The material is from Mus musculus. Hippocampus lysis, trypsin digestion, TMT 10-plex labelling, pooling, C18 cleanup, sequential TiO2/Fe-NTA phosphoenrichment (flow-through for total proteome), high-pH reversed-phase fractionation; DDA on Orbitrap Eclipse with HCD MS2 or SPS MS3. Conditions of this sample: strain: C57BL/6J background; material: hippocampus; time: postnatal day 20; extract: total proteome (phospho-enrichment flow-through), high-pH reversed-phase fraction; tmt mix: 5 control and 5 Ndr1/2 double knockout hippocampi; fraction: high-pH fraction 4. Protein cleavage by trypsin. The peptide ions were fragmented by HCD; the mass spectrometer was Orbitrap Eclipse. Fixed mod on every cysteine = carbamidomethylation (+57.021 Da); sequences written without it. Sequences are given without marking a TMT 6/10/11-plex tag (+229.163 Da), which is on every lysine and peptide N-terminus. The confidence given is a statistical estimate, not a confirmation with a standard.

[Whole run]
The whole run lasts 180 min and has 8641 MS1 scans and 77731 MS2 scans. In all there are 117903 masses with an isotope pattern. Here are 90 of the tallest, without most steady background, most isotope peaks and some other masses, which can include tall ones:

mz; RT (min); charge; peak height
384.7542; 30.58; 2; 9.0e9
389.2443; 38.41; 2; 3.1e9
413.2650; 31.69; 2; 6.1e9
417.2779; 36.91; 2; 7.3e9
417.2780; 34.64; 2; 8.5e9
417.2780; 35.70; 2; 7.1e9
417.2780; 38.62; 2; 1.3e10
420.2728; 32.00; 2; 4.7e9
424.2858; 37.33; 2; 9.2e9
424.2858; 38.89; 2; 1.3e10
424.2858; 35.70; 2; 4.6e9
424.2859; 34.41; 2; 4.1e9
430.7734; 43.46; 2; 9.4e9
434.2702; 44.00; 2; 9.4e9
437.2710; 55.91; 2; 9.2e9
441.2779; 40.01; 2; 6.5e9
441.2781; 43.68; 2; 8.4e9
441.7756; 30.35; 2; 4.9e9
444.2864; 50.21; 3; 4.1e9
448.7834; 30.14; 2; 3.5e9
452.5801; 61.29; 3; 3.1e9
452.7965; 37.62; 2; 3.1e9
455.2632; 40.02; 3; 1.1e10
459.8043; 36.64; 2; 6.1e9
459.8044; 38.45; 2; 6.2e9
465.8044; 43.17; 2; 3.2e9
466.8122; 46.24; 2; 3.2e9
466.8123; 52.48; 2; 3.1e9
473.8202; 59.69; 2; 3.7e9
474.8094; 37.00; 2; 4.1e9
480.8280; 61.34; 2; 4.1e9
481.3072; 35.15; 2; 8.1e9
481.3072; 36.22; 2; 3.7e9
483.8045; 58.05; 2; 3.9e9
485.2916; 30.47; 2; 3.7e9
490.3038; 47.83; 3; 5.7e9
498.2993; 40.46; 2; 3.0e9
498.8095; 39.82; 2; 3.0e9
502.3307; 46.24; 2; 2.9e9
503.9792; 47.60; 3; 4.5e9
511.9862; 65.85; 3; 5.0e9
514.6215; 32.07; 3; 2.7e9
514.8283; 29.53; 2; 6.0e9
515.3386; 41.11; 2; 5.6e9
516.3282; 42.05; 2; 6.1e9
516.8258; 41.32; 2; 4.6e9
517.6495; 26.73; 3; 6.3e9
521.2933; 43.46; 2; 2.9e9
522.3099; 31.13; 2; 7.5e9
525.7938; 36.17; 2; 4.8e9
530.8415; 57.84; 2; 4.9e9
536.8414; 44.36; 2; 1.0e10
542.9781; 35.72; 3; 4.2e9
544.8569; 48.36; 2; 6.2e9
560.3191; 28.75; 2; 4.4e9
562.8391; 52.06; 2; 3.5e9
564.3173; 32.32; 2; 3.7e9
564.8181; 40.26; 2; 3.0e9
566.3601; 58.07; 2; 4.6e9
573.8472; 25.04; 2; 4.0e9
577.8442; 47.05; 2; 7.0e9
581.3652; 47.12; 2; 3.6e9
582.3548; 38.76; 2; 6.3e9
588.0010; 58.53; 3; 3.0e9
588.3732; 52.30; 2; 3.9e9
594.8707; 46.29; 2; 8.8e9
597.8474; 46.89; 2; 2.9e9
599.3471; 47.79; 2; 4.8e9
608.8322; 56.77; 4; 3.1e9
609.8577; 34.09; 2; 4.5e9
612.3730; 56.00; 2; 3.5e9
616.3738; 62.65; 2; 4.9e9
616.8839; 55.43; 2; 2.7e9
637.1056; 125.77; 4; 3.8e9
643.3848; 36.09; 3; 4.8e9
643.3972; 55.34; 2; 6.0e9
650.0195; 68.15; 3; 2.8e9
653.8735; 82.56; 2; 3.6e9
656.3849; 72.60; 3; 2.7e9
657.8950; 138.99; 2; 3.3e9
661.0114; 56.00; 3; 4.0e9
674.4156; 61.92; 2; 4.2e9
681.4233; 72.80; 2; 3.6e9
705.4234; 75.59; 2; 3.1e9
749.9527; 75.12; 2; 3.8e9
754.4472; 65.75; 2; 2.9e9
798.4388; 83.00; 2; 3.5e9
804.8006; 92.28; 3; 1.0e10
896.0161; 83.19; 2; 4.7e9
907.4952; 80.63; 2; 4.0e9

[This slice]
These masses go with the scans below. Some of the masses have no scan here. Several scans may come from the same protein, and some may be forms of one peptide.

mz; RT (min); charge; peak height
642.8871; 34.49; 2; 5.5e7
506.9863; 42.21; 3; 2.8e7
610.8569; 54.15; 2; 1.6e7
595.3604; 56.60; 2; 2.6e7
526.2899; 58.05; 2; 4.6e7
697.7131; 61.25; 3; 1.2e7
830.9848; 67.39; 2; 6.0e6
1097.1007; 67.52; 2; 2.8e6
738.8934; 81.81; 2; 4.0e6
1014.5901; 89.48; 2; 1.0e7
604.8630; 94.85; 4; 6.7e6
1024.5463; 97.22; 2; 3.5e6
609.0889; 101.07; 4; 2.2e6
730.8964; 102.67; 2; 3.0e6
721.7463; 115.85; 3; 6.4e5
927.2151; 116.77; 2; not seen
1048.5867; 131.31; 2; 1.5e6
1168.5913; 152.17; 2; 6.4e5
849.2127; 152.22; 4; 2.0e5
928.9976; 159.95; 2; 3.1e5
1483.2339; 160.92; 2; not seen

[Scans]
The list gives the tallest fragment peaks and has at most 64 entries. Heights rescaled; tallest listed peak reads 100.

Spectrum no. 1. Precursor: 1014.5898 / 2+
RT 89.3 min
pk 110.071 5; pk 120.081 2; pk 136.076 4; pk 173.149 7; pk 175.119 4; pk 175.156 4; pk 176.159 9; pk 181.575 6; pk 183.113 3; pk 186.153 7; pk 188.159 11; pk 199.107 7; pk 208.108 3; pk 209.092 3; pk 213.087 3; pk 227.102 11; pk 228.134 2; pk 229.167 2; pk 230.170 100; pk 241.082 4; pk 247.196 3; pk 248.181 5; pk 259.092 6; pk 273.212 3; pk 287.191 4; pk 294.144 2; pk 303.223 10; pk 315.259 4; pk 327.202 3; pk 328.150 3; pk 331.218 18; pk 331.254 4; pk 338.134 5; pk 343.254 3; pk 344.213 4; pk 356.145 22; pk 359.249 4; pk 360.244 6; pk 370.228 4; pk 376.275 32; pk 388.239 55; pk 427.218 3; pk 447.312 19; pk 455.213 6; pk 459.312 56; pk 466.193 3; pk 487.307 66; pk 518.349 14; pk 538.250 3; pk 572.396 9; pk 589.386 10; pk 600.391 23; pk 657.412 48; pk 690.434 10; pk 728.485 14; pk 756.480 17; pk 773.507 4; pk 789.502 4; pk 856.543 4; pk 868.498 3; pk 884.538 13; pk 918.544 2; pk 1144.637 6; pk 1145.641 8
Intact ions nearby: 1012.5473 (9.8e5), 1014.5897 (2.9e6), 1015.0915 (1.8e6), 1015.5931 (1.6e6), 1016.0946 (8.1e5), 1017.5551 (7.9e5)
Marked peaks: 199.107 int(PE-CO) | 209.092 int(PE-H2O) | 227.102 int(PE) | 228.134 int(VQ) | 230.170 tag ion | 241.082 int(EE-H2O) | 259.092 int(EE) | 303.223 a1 | 327.202 int(GVIG) | 331.218 b1 | 338.134 int(PEE-H2O) | 356.145 int(PEE) | 359.249 y1-NH3 | 360.244 a2 | 370.228 b2-H2O | 376.275 y1 | 388.239 b2 | 447.312 y2 | 455.213 int(PEEV) | 459.312 a3 | 487.307 b3 | 518.349 y3 | 572.396 a4 | 589.386 y4 | 600.391 b4 | 657.412 b5 | 690.434 y5 | 728.485 a6 | 756.480 b6 | 789.502 y6 | 856.543 a7 | 884.538 b7 | 918.544 y7 | 1144.637 y9 | 1145.641 y9 isotope
Proposed peptide: TGVIGVQPEEVTAAAK 0.99

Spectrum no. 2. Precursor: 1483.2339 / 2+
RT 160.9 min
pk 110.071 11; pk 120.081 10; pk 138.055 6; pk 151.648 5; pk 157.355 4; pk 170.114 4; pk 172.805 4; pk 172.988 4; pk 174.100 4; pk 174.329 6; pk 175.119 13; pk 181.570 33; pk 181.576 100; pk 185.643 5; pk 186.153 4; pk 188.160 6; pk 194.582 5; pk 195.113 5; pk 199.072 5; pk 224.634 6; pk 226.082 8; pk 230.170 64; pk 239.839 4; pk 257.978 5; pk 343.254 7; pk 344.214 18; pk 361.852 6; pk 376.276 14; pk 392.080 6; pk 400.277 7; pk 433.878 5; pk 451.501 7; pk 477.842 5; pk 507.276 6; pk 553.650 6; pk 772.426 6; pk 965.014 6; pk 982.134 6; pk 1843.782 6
Marked peaks: nothing assigned
Proposed peptide: not identified

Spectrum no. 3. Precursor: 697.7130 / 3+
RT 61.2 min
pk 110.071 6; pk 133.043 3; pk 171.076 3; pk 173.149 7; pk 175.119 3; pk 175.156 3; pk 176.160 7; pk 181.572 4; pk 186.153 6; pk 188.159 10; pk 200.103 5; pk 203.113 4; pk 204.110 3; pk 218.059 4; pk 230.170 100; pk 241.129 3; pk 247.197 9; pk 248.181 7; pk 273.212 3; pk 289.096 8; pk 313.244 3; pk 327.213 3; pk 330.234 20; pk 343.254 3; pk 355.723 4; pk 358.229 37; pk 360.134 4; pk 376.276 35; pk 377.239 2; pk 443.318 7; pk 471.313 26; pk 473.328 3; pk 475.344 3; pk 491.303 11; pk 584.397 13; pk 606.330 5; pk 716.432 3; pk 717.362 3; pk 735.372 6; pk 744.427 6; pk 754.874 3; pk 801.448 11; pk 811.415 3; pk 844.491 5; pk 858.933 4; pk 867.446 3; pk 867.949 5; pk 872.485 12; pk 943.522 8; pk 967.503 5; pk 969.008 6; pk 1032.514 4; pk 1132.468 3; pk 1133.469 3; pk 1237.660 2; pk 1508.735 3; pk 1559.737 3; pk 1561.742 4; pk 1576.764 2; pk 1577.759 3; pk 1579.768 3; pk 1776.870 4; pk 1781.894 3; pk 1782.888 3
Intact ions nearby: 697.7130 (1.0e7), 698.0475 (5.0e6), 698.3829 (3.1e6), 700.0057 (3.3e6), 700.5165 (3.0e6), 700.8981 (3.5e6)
Marked peaks: 133.043 C(cam) immonium | 200.103 int(GAA) | 218.059 int(CG) | 230.170 tag ion | 289.096 int(CGA) | 330.234 a1 | 358.229 b1 | 360.134 int(CGAA) | 376.276 y1 | 443.318 a2 | 471.313 b2 | 491.303 y2 | 584.397 b3 | 606.330 y3 | 716.432 a4 | 717.362 y4-H2O | 735.372 y4 | 744.427 b4 | 801.448 b5 | 844.491 a6 | 872.485 b6 | 943.522 b7 | 1032.514 y7-NH3
Proposed peptide: QLLCGAAVGTREDDK 0.99

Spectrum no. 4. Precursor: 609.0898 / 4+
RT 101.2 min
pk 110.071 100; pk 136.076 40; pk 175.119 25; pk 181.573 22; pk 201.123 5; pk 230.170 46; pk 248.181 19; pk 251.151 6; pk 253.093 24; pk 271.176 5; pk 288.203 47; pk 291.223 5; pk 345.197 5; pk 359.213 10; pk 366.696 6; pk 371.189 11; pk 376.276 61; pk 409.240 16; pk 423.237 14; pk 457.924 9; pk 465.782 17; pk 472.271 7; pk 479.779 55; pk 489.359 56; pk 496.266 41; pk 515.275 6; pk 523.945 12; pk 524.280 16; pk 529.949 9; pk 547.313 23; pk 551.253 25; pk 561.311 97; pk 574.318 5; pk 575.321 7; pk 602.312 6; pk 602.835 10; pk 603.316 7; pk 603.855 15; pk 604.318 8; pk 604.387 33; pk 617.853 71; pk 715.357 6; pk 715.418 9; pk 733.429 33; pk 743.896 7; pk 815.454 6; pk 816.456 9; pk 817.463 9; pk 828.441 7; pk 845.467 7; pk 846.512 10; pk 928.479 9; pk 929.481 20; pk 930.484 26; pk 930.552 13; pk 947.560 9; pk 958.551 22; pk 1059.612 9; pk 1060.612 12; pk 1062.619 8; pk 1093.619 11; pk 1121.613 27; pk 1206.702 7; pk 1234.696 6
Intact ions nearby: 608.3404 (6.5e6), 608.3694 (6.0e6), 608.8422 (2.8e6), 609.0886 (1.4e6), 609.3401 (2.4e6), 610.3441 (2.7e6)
Marked peaks: 110.071 H immonium | 136.076 Y immonium | 201.123 int(SL) | 230.170 tag ion | 251.151 b2++ | 253.093 int(HD) | 345.197 b1 | 366.696 b5++ | 376.276 y1 | 423.237 b6++ | 457.924 b10+++ | 479.779 b7++ | 489.359 y2 | 496.266 b11+++ | 529.949 b12+++ | 561.311 b8++ | 604.387 y3 | 617.853 b9++ | 715.357 b5-NH3 | 715.418 y4-H2O | 733.429 y4 | 743.896 b11++ | 828.441 b6-NH3 | 845.467 b6 | 846.512 y5 | 930.552 a7 | 947.560 y6 | 958.551 b7 | 1093.619 a8 | 1121.613 b8 | 1206.702 a9 | 1234.696 b9
Proposed peptide: DRSGSLLYLHDTLEDIK 0.99

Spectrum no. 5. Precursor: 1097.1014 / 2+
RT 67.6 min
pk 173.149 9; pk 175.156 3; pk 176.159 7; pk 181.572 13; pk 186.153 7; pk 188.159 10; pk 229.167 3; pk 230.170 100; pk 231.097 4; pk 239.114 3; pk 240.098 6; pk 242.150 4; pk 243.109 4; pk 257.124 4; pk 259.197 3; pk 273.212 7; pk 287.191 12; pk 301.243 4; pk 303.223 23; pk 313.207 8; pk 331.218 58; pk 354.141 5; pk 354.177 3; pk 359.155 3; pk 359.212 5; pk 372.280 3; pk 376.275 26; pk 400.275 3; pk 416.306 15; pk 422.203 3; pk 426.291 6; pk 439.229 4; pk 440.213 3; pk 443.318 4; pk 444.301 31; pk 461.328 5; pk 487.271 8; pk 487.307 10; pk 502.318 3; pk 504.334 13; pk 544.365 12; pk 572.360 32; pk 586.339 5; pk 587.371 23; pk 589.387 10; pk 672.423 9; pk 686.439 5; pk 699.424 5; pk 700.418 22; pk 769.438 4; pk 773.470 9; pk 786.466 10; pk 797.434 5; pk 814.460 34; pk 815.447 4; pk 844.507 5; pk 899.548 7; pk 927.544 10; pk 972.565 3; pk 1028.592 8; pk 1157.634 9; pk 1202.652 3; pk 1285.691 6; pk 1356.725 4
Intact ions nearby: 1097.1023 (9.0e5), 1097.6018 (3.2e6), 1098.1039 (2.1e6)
Marked peaks: 230.170 tag ion | 231.097 int(TE) | 242.150 int(IQ) | 243.109 int(QN) | 257.124 int(QQ) | 303.223 a1 | 331.218 b1 | 359.155 int(TEQ) | 376.275 y1 | 416.306 a2 | 426.291 b2-H2O | 444.301 b2 | 487.307 y2-NH3 | 504.334 y2 | 544.365 a3 | 572.360 b3 | 587.371 y3-CH4SO | 672.423 a4 | 686.439 y4-CH4SO | 700.418 b4 | 773.470 y5-CH4SO | 786.466 a5 | 797.434 b5-NH3 | 814.460 b5 | 844.507 y6-CH4SO | 899.548 a6 | 927.544 b6 | 972.565 y7-CH4SO | 1028.592 b7 | 1157.634 b8 | 1202.652 y9-CH4SO | 1285.691 b9 | 1356.725 b10
Proposed peptide: TIQQNITEQASVM(+15.99)QK 0.99

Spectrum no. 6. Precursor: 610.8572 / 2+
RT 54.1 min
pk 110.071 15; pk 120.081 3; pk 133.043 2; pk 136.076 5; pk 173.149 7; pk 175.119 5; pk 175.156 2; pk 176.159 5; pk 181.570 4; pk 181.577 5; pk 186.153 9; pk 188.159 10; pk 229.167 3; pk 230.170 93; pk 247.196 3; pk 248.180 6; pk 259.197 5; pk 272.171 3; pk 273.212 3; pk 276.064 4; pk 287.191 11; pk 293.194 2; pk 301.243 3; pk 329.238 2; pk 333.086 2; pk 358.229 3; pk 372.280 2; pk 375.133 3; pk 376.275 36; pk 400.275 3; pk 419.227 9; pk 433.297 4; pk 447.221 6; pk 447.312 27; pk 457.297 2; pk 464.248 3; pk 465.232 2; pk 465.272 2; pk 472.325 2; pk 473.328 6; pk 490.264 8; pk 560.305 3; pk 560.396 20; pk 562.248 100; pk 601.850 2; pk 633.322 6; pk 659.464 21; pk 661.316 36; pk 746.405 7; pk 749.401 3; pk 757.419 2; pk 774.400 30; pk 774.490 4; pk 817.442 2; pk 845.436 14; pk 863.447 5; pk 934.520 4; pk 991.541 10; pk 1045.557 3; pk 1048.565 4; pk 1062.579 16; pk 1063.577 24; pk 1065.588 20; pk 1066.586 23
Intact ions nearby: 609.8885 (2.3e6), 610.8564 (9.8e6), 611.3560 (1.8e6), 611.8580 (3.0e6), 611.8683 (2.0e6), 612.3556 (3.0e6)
Marked peaks: 133.043 C(cam) immonium | 230.170 tag ion | 259.197 a1 | 276.064 int(CD) | 287.191 b1 | 375.133 int(CDV) | 376.275 y1 | 419.227 a2 | 447.221 b2 | 447.312 y2 | 560.396 y3 | 562.248 b3 | 601.850 p-H2O++ | 633.322 a4 | 659.464 y4 | 661.316 b4 | 746.405 a5 | 774.400 b5 | 774.490 y5 | 817.442 a6 | 845.436 b6 | 934.520 y6
Proposed peptide: GCDVLAK 0.99

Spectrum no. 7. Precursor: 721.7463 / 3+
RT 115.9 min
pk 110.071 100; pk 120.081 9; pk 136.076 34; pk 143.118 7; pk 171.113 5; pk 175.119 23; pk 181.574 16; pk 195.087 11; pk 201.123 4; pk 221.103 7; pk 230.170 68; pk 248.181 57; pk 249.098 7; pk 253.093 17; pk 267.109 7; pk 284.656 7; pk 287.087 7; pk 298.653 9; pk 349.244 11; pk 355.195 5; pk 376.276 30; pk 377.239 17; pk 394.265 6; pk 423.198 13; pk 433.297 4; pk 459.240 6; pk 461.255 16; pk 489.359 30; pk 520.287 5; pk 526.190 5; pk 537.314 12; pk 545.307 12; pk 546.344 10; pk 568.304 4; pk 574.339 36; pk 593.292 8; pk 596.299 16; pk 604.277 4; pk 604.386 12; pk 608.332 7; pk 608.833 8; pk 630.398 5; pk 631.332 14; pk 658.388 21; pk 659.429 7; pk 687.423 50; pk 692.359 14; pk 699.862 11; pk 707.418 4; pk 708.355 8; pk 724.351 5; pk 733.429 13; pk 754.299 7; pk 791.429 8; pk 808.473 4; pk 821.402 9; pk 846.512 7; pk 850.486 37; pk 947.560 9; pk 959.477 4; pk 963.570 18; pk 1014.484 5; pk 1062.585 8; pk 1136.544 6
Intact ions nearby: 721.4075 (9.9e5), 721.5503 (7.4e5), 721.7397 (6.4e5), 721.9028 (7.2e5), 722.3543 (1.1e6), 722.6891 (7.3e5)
Marked peaks: 110.071 H immonium | 136.076 Y immonium | 201.123 int(SL) | 230.170 tag ion | 253.093 int(HD) | 376.276 y1 | 461.255 b3 | 489.359 y2 | 546.344 a4 | 574.339 b4 | 604.386 y3 | 608.332 b9++ | 608.833 b9++ isotope | 659.429 a5 | 687.423 b5 | 733.429 y4 | 846.512 y5 | 850.486 b6 | 947.560 y6 | 963.570 b7 | 1062.585 y7
Proposed peptide: SGSLLYLHDTLEDIK with an M+1 precursor 0.90

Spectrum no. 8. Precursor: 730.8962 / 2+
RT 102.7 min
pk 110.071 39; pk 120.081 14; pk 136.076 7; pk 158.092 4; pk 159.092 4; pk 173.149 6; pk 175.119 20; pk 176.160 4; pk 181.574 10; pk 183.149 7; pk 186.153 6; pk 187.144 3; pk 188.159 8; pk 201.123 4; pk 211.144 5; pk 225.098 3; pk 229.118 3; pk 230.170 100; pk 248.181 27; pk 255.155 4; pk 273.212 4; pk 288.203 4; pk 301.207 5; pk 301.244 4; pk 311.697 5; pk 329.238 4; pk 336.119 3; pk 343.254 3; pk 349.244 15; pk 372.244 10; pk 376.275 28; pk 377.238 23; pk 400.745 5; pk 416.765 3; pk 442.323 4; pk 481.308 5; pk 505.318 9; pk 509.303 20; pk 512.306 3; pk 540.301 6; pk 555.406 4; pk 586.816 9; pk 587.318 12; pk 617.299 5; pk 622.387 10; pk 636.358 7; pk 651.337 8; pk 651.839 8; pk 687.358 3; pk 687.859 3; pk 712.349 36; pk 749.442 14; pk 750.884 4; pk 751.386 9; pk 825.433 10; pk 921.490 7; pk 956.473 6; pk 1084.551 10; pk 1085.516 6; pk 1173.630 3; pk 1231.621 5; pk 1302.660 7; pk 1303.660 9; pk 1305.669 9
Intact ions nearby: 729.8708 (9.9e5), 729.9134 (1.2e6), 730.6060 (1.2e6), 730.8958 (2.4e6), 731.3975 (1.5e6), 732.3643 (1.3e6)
Marked peaks: 120.081 F immonium | 136.076 Y immonium | 230.170 tag ion | 336.119 int(YGD) | 349.244 a1 | 376.275 y1 | 377.238 b1 | 505.318 y2 | 512.306 a2 | 540.301 b2 | 636.358 y3 | 712.349 b4 | 749.442 y4 | 825.433 b5 | 921.490 y6 | 956.473 b6 | 1084.551 y7 | 1085.516 b7
Proposed peptide: FYGDLMEK 0.99

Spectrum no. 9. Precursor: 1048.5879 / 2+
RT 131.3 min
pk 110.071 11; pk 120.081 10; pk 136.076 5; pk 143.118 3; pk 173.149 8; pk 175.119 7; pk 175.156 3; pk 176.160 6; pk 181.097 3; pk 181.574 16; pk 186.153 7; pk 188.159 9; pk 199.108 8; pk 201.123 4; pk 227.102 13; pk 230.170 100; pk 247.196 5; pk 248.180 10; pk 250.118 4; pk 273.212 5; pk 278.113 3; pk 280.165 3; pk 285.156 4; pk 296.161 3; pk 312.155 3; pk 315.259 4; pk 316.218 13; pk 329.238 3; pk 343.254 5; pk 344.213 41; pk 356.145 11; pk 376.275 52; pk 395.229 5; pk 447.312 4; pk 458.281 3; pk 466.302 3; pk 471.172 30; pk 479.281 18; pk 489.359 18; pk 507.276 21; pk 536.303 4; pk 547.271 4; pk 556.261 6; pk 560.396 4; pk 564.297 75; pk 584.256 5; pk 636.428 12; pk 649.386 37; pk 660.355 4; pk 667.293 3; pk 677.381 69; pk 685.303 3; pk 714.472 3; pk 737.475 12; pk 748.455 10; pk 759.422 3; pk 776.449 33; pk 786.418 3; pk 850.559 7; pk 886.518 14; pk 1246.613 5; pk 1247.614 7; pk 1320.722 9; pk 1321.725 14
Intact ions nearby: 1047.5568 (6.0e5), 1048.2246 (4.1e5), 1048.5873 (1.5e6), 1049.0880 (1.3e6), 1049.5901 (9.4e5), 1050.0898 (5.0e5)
Marked peaks: 120.081 F immonium | 136.076 Y immonium | 199.108 int(PE-CO) | 227.102 int(PE) | 230.170 tag ion | 316.218 a1 | 344.213 b1 | 356.145 int(PEE) | 376.275 y1 | 471.172 int(PEED) | 479.281 a2 | 489.359 y2 | 507.276 b2 | 536.303 a3 | 547.271 b3-NH3 | 564.297 b3 | 584.256 int(PEEDI) | 636.428 y3 | 649.386 a4 | 660.355 b4-NH3 | 677.381 b4 | 685.303 int(PEEDIT) | 737.475 y4 | 748.455 a5 | 759.422 b5-NH3 | 776.449 b5 | 850.559 y5 | 1246.613 b9 | 1247.614 b9 isotope | 1320.722 y9 | 1321.725 y9 isotope
Proposed peptide: NYGLVPEEDITFIK 0.99

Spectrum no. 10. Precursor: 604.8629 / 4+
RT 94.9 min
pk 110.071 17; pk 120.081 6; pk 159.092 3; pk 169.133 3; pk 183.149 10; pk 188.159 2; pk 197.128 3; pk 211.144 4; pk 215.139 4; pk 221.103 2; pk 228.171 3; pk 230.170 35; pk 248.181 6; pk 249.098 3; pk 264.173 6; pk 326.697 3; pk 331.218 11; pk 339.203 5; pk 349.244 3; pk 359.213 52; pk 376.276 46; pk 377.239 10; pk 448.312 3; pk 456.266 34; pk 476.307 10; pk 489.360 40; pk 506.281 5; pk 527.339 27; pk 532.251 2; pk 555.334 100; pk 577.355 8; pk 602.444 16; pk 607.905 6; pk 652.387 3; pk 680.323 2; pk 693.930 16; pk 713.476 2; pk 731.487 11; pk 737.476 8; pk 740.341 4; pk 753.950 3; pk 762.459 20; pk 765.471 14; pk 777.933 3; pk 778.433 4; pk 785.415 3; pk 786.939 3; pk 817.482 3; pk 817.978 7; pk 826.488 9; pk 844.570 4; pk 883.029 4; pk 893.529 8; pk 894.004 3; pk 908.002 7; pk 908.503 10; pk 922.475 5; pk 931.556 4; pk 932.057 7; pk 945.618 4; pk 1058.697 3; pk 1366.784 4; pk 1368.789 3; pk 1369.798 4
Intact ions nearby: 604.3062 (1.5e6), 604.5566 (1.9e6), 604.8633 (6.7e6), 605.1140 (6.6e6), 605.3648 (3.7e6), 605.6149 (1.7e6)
Marked peaks: 110.071 H immonium | 169.133 int(PV-CO) | 183.149 int(PL-CO) | 197.128 int(PV) | 211.144 int(PL) | 215.139 int(IT) | 230.170 tag ion | 331.218 a1 | 339.203 int(PLQ) | 359.213 b1 | 376.276 y1 | 456.266 b2 | 489.360 y2 | 527.339 a3 | 555.334 b3 | 602.444 y3 | 607.905 y8++ | 652.387 b4 | 693.930 y10++ | 713.476 y4-H2O | 731.487 y4 | 737.476 a5 | 753.950 y11-NH3++ | 762.459 y11++ | 765.471 b5 | 777.933 b12-H2O++ | 778.433 b12-H2O++ isotope | 786.939 b12++ | 817.482 y12-H2O++ | 817.978 y12-NH3++ | 826.488 y12++ | 844.570 y5 | 883.029 y13++ | 893.529 b6 | 908.002 b14++ | 908.503 b14++ isotope | 931.556 y14++ | 932.057 y14++ isotope | 945.618 y6 | 1058.697 y7
Proposed peptide: EPVPLQHGDRITIEILK 0.99

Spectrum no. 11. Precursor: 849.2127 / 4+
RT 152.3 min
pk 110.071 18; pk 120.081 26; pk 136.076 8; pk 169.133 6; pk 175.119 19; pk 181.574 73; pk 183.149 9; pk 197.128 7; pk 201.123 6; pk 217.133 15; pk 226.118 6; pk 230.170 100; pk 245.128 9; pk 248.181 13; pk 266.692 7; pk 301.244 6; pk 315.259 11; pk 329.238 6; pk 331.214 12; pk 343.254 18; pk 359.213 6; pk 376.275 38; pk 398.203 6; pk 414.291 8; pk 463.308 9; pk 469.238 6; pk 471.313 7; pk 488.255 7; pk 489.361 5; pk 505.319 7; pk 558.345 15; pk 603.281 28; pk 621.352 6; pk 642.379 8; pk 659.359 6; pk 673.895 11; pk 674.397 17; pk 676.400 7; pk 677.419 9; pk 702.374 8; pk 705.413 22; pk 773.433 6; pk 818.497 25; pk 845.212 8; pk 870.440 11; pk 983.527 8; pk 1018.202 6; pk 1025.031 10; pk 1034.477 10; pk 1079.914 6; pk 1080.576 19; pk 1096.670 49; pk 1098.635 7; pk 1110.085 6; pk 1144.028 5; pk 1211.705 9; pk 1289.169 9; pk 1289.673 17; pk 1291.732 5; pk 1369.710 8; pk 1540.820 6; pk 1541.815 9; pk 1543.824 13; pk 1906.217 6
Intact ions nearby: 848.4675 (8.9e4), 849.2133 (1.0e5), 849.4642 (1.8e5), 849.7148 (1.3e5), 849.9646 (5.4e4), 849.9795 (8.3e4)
Marked peaks: 120.081 F immonium | 230.170 tag ion | 266.692 y2++ | 315.259 a1 | 331.214 y3++ | 343.254 b1 | 376.275 y1 | 414.291 b2 | 471.313 b3 | 558.345 b4 | 673.895 y10++ | 674.397 y10++ isotope | 677.419 a5 | 705.413 b5 | 773.433 y4-NH3 | 818.497 b6
Proposed peptide: IAGSFLPFLDEDRLEDLGVSSLEERK 0.90

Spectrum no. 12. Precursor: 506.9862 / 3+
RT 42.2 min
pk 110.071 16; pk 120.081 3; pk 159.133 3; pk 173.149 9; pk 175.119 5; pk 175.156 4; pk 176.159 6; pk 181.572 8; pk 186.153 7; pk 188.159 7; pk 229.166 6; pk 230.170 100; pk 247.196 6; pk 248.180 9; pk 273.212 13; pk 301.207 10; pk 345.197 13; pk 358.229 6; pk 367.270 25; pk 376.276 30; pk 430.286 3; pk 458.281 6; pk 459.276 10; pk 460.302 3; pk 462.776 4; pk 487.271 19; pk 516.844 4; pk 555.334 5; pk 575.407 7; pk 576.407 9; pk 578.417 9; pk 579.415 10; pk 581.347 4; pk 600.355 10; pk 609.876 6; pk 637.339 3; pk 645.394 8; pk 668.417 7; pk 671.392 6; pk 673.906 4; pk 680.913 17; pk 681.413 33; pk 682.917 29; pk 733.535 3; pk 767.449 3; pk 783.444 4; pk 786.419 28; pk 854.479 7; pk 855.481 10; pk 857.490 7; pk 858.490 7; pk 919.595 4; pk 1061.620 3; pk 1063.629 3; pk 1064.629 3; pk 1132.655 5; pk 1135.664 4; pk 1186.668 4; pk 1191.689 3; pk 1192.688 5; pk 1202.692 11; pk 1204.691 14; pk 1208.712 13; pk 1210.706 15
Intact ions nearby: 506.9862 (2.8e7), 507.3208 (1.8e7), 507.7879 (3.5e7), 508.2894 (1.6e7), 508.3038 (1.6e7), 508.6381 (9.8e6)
Marked peaks: 230.170 tag ion | 273.212 a1 | 301.207 b1 | 358.229 b2 | 367.270 y2++ | 376.276 y1 | 459.276 a3 | 460.302 y4++ | 487.271 b3 | 516.844 y5++ | 600.355 b4 | 609.876 y7++ | 671.392 b5 | 733.535 y2 | 786.419 b6 | 919.595 y4
Proposed peptide: AGELADKK 0.99

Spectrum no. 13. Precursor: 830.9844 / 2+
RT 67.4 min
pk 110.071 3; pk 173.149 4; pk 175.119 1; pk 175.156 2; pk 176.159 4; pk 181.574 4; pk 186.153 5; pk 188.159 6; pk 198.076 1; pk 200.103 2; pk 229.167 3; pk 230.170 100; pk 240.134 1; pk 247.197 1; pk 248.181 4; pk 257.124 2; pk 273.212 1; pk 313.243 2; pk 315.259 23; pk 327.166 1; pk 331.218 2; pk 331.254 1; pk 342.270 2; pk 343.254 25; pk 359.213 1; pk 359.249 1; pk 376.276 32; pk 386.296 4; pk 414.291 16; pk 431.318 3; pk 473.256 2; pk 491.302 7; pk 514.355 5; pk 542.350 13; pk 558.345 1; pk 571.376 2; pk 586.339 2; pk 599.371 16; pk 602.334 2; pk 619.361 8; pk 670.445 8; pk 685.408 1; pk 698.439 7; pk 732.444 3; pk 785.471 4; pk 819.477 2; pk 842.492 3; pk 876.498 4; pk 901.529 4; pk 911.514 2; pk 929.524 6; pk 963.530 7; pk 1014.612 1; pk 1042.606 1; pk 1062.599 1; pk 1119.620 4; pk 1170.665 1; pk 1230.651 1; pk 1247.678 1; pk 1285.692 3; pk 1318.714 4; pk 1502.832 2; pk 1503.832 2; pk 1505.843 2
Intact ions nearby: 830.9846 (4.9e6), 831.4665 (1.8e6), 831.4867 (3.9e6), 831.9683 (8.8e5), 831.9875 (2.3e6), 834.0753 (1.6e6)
Marked peaks: 200.103 int(AQ) | 230.170 tag ion | 257.124 int(AQG) | 315.259 a1 | 343.254 b1 | 359.249 y1-NH3 | 376.276 y1 | 386.296 a2 | 414.291 b2 | 491.302 y2 | 514.355 a3 | 542.350 b3 | 571.376 a4 | 599.371 b4 | 602.334 y3-NH3 | 619.361 y3 | 670.445 a5 | 698.439 b5 | 732.444 y4 | 785.471 b6 | 819.477 y5 | 842.492 b7 | 876.498 y6 | 901.529 a8 | 911.514 b8-H2O | 929.524 b8 | 963.530 y7 | 1014.612 a9 | 1042.606 b9 | 1062.599 y8 | 1119.620 y9 | 1170.665 b10 | 1230.651 y10-NH3 | 1247.678 y10 | 1285.692 b11 | 1318.714 y11
Proposed peptide: IAQGVSGSIQDK 0.99

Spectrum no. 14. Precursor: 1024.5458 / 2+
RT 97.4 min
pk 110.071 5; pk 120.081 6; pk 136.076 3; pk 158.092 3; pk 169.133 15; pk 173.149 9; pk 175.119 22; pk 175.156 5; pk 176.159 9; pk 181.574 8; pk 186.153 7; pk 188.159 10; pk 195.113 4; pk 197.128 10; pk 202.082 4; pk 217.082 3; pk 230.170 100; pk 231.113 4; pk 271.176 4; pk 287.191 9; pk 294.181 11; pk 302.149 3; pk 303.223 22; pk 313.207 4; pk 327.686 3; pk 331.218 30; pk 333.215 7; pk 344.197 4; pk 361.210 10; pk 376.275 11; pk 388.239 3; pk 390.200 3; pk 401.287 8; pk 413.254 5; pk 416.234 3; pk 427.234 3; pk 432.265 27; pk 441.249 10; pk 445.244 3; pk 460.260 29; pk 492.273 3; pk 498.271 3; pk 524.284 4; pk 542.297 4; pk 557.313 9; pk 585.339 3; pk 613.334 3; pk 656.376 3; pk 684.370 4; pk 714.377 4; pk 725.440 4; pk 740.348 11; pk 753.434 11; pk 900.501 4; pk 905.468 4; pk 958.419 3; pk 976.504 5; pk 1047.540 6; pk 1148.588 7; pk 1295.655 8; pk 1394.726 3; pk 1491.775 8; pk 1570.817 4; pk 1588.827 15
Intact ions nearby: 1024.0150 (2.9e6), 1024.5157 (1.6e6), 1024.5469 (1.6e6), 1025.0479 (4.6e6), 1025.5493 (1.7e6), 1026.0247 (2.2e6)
Marked peaks: 120.081 F immonium | 158.092 y1-NH3 | 169.133 int(PV-CO) | 175.119 y1 | 195.113 int(PP) | 197.128 int(PV) | 202.082 int(SN) | 217.082 int(SE) | 230.170 tag ion | 271.176 y2-NH3 | 294.181 int(PPV) | 303.223 a1 | 331.218 b1 | 344.197 int(PVF) | 401.287 y3 | 432.265 a2 | 441.249 int(PPVF) | 445.244 int(PVFT) | 460.260 b2 | 542.297 int(PPVFT) | 557.313 b3 | 613.334 int(PPVFTA) | 714.377 y6-NH3 | 725.440 a5 | 753.434 b5 | 900.501 b6 | 905.468 y8 | 976.504 y9 | 1047.540 y10 | 1148.588 y11 | 1295.655 y12 | 1394.726 y13 | 1491.775 y14 | 1570.817 y15-H2O | 1588.827 y15
Proposed peptide: TEPPVFTAASSNSELIR 0.99

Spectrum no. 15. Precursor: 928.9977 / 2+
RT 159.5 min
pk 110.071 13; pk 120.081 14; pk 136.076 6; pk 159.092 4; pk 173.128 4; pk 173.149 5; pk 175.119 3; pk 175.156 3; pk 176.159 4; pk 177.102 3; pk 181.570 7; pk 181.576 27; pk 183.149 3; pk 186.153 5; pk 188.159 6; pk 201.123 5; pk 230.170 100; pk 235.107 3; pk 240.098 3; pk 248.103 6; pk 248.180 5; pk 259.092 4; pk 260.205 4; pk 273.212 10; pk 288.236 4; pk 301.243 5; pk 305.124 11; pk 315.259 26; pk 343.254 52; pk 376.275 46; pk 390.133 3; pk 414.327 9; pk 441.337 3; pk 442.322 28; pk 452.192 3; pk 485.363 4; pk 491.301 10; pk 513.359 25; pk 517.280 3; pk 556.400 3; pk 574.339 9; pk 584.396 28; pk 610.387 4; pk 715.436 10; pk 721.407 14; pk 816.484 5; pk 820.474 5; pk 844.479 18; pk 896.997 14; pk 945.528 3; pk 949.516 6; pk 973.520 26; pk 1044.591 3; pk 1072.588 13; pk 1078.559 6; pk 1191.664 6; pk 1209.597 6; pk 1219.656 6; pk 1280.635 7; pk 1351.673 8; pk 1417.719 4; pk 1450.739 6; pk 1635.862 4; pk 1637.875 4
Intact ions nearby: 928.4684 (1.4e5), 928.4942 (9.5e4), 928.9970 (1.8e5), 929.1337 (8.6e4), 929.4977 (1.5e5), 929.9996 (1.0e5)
Marked peaks: 120.081 F immonium | 230.170 tag ion | 259.092 int(EE) | 315.259 a1 | 343.254 b1 | 376.275 y1 | 390.133 int(MEE) | 414.327 a2 | 442.322 b2 | 485.363 a3 | 491.301 y2 | 513.359 b3 | 556.400 a4 | 574.339 y3-CH4SO | 584.396 b4 | 715.436 b5 | 721.407 y4-CH4SO | 816.484 a6 | 820.474 y5-CH4SO | 844.479 b6 | 896.997 p-CH4SO++ | 945.528 a7 | 949.516 y6-CH4SO | 973.520 b7 | 1044.591 a8 | 1072.588 b8 | 1078.559 y7-CH4SO | 1191.664 a9 | 1209.597 y8-CH4SO | 1219.656 b9 | 1280.635 y9-CH4SO | 1351.673 y10-CH4SO | 1417.719 b11-CH4SO | 1450.739 y11-CH4SO
Proposed peptide: LVAAMEEVFM(+15.99)DK 0.99

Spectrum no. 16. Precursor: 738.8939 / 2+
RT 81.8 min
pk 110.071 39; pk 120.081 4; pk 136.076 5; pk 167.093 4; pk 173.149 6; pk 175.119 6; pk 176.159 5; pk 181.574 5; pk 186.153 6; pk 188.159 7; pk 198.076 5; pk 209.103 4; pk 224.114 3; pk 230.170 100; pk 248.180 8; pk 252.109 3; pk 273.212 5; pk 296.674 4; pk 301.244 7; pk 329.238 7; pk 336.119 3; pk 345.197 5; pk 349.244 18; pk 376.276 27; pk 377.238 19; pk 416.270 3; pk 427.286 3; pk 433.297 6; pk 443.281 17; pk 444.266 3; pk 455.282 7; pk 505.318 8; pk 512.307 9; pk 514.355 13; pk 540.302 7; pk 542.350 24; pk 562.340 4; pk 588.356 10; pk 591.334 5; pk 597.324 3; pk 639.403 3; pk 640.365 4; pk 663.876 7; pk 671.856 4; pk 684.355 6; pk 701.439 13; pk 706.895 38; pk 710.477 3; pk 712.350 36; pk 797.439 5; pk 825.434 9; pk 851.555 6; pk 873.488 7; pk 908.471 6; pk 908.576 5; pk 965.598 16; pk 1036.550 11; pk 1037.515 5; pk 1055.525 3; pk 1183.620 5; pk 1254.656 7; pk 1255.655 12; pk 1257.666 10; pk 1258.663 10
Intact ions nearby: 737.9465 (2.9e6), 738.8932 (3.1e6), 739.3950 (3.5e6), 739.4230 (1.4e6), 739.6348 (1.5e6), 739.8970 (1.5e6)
Against scan 8, this peptide measures about 16.00 Da heavier. Recurring here: scan 8's b1, b2, b4, b5, y1 and y2.
Marked peaks: 120.081 F immonium | 136.076 Y immonium | 230.170 tag ion | 336.119 int(YGD) | 349.244 a1 | 376.276 y1 | 377.238 b1 | 505.318 y2 | 512.307 a2 | 540.302 b2 | 588.356 y3-CH4SO | 597.324 b3 | 684.355 a4 | 701.439 y4-CH4SO | 706.895 p-CH4SO++ | 712.350 b4 | 797.439 a5 | 825.434 b5 | 873.488 y6-CH4SO | 908.471 b6-CH4SO | 1036.550 y7-CH4SO | 1037.515 b7-CH4SO
Proposed peptide: FYGDLM(+15.99)EK 0.99

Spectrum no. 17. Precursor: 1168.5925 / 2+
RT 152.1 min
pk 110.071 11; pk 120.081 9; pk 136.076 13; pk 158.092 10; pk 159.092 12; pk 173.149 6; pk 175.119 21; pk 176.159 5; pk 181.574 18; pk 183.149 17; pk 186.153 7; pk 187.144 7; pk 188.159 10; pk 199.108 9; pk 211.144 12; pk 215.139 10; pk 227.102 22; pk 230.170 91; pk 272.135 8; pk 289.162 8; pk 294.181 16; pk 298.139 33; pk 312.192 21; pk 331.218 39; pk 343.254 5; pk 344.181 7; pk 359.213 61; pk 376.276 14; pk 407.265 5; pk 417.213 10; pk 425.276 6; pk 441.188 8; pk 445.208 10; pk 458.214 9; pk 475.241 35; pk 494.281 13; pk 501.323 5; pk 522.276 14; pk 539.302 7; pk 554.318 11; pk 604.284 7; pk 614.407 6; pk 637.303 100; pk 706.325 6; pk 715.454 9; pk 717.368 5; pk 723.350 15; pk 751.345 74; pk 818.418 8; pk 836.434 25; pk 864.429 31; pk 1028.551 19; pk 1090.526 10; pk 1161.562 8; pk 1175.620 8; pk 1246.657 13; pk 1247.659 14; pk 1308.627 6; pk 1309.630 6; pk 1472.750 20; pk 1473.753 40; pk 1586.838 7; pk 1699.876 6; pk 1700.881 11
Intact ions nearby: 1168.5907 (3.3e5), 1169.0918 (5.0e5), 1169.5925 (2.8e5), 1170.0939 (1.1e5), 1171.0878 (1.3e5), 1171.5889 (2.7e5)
Marked peaks: 120.081 F immonium | 136.076 Y immonium | 158.092 y1-NH3 | 159.092 W immonium | 175.119 y1 | 183.149 int(LP-CO) | 187.144 int(IT-CO) | 199.108 int(PE-CO) | 211.144 int(LP) | 215.139 int(IT) | 227.102 int(PE) | 230.170 tag ion | 272.135 y3-NH3 | 289.162 y3 | 294.181 int(PIT-H2O) | 298.139 int(PEA) | 312.192 int(PIT) | 331.218 a1 | 344.181 int(TLE) | 359.213 b1 | 425.276 int(PITL) | 445.208 int(PEAF) | 458.214 y4-NH3 | 475.241 y4 | 494.281 a2 | 522.276 b2 | 554.318 int(PITLE) | 604.284 y5 | 637.303 b3 | 717.368 y6 | 723.350 a4 | 751.345 b4 | 818.418 y7 | 836.434 a5 | 864.429 b5 | 1028.551 y9 | 1090.526 b7 | 1161.562 b8 | 1175.620 y10 | 1246.657 y11 | 1247.659 y11 isotope | 1308.627 b9 | 1309.630 b9 isotope | 1472.750 y13 | 1699.876 y15 | 1700.881 y15 isotope
Proposed peptide: EYDNLPEAFPITLEWGGR 0.99

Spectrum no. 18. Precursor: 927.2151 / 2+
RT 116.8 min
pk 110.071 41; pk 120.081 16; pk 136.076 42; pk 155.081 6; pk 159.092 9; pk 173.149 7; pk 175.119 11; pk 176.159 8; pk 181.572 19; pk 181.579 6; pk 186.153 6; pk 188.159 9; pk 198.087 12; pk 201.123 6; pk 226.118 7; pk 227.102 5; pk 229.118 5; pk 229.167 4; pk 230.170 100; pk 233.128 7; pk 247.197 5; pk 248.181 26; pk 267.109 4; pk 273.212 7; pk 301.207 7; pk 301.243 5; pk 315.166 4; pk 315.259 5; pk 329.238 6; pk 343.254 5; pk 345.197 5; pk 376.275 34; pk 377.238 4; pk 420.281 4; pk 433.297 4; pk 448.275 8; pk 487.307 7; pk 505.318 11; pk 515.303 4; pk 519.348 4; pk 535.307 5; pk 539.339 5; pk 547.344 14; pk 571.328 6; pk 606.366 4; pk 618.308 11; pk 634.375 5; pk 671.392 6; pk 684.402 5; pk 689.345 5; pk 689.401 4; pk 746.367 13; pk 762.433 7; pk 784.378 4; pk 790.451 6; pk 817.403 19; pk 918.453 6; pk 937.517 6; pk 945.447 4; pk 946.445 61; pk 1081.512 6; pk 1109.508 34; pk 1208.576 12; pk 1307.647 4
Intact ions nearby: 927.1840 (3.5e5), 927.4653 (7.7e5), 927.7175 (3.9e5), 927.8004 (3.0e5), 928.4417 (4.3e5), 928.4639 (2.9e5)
Marked peaks: nothing assigned
Proposed peptide: unidentified

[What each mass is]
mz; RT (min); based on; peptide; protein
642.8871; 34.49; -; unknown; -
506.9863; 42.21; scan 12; AGELADKK; Ddx23
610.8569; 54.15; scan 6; GCDVLAK; Ddx23
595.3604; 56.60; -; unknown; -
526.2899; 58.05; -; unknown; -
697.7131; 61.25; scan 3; QLLCGAAVGTREDDK; Impdh1
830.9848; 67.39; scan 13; IAQGVSGSIQDK; Impdh1
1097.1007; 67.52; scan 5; TIQQNITEQASVM(+15.99)QK; Vcpip1
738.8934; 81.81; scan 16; FYGDLM(+15.99)EK; Ddx23
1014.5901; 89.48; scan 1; TGVIGVQPEEVTAAAK; Vcpip1
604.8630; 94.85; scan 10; EPVPLQHGDRITIEILK; Vcpip1
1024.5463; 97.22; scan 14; TEPPVFTAASSNSELIR; Vcpip1
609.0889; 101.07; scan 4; DRSGSLLYLHDTLEDIK; Vcpip1
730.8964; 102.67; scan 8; FYGDLMEK; Ddx23
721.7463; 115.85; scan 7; SGSLLYLHDTLEDIK with an M+1 precursor; Vcpip1
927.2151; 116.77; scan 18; unknown; -
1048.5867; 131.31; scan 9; NYGLVPEEDITFIK; Samhd1
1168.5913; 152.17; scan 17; EYDNLPEAFPITLEWGGR; Vcpip1
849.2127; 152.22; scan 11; IAGSFLPFLDEDRLEDLGVSSLEERK; Samhd1
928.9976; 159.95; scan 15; LVAAMEEVFM(+15.99)DK; Vcpip1
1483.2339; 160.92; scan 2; unknown; -

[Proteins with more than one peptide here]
- Scans 1, 4, 5, 7, 10, 14, 15 and 17: 8 peptides of Deubiquitinating protein VCPIP1 (Vcpip1, Q8CDG3). These scans cover residues 182-198, 412-423, 442-457, 583-600, 714-728, 835-851 and 1066-1082 of its 1220 residues.
- Scans 3 and 13: 2 peptides of Inosine-5'-monophosphate dehydrogenase 1 (Impdh1, P50096). These scans cover residues 243-257 and 439-450 of its 514 residues.
- Scans 6, 8, 12 and 16: 3 peptides of Probable ATP-dependent RNA helicase DDX23 (Ddx23, D3Z0M9). These scans cover residues 2-9, 318-325 and 675-681 of its 819 residues.
- Scans 9 and 11: 2 peptides of Deoxynucleoside triphosphate triphosphohydrolase SAMHD1 (Samhd1, Q60710). These scans cover residues 105-130 and 288-301 of its 658 residues.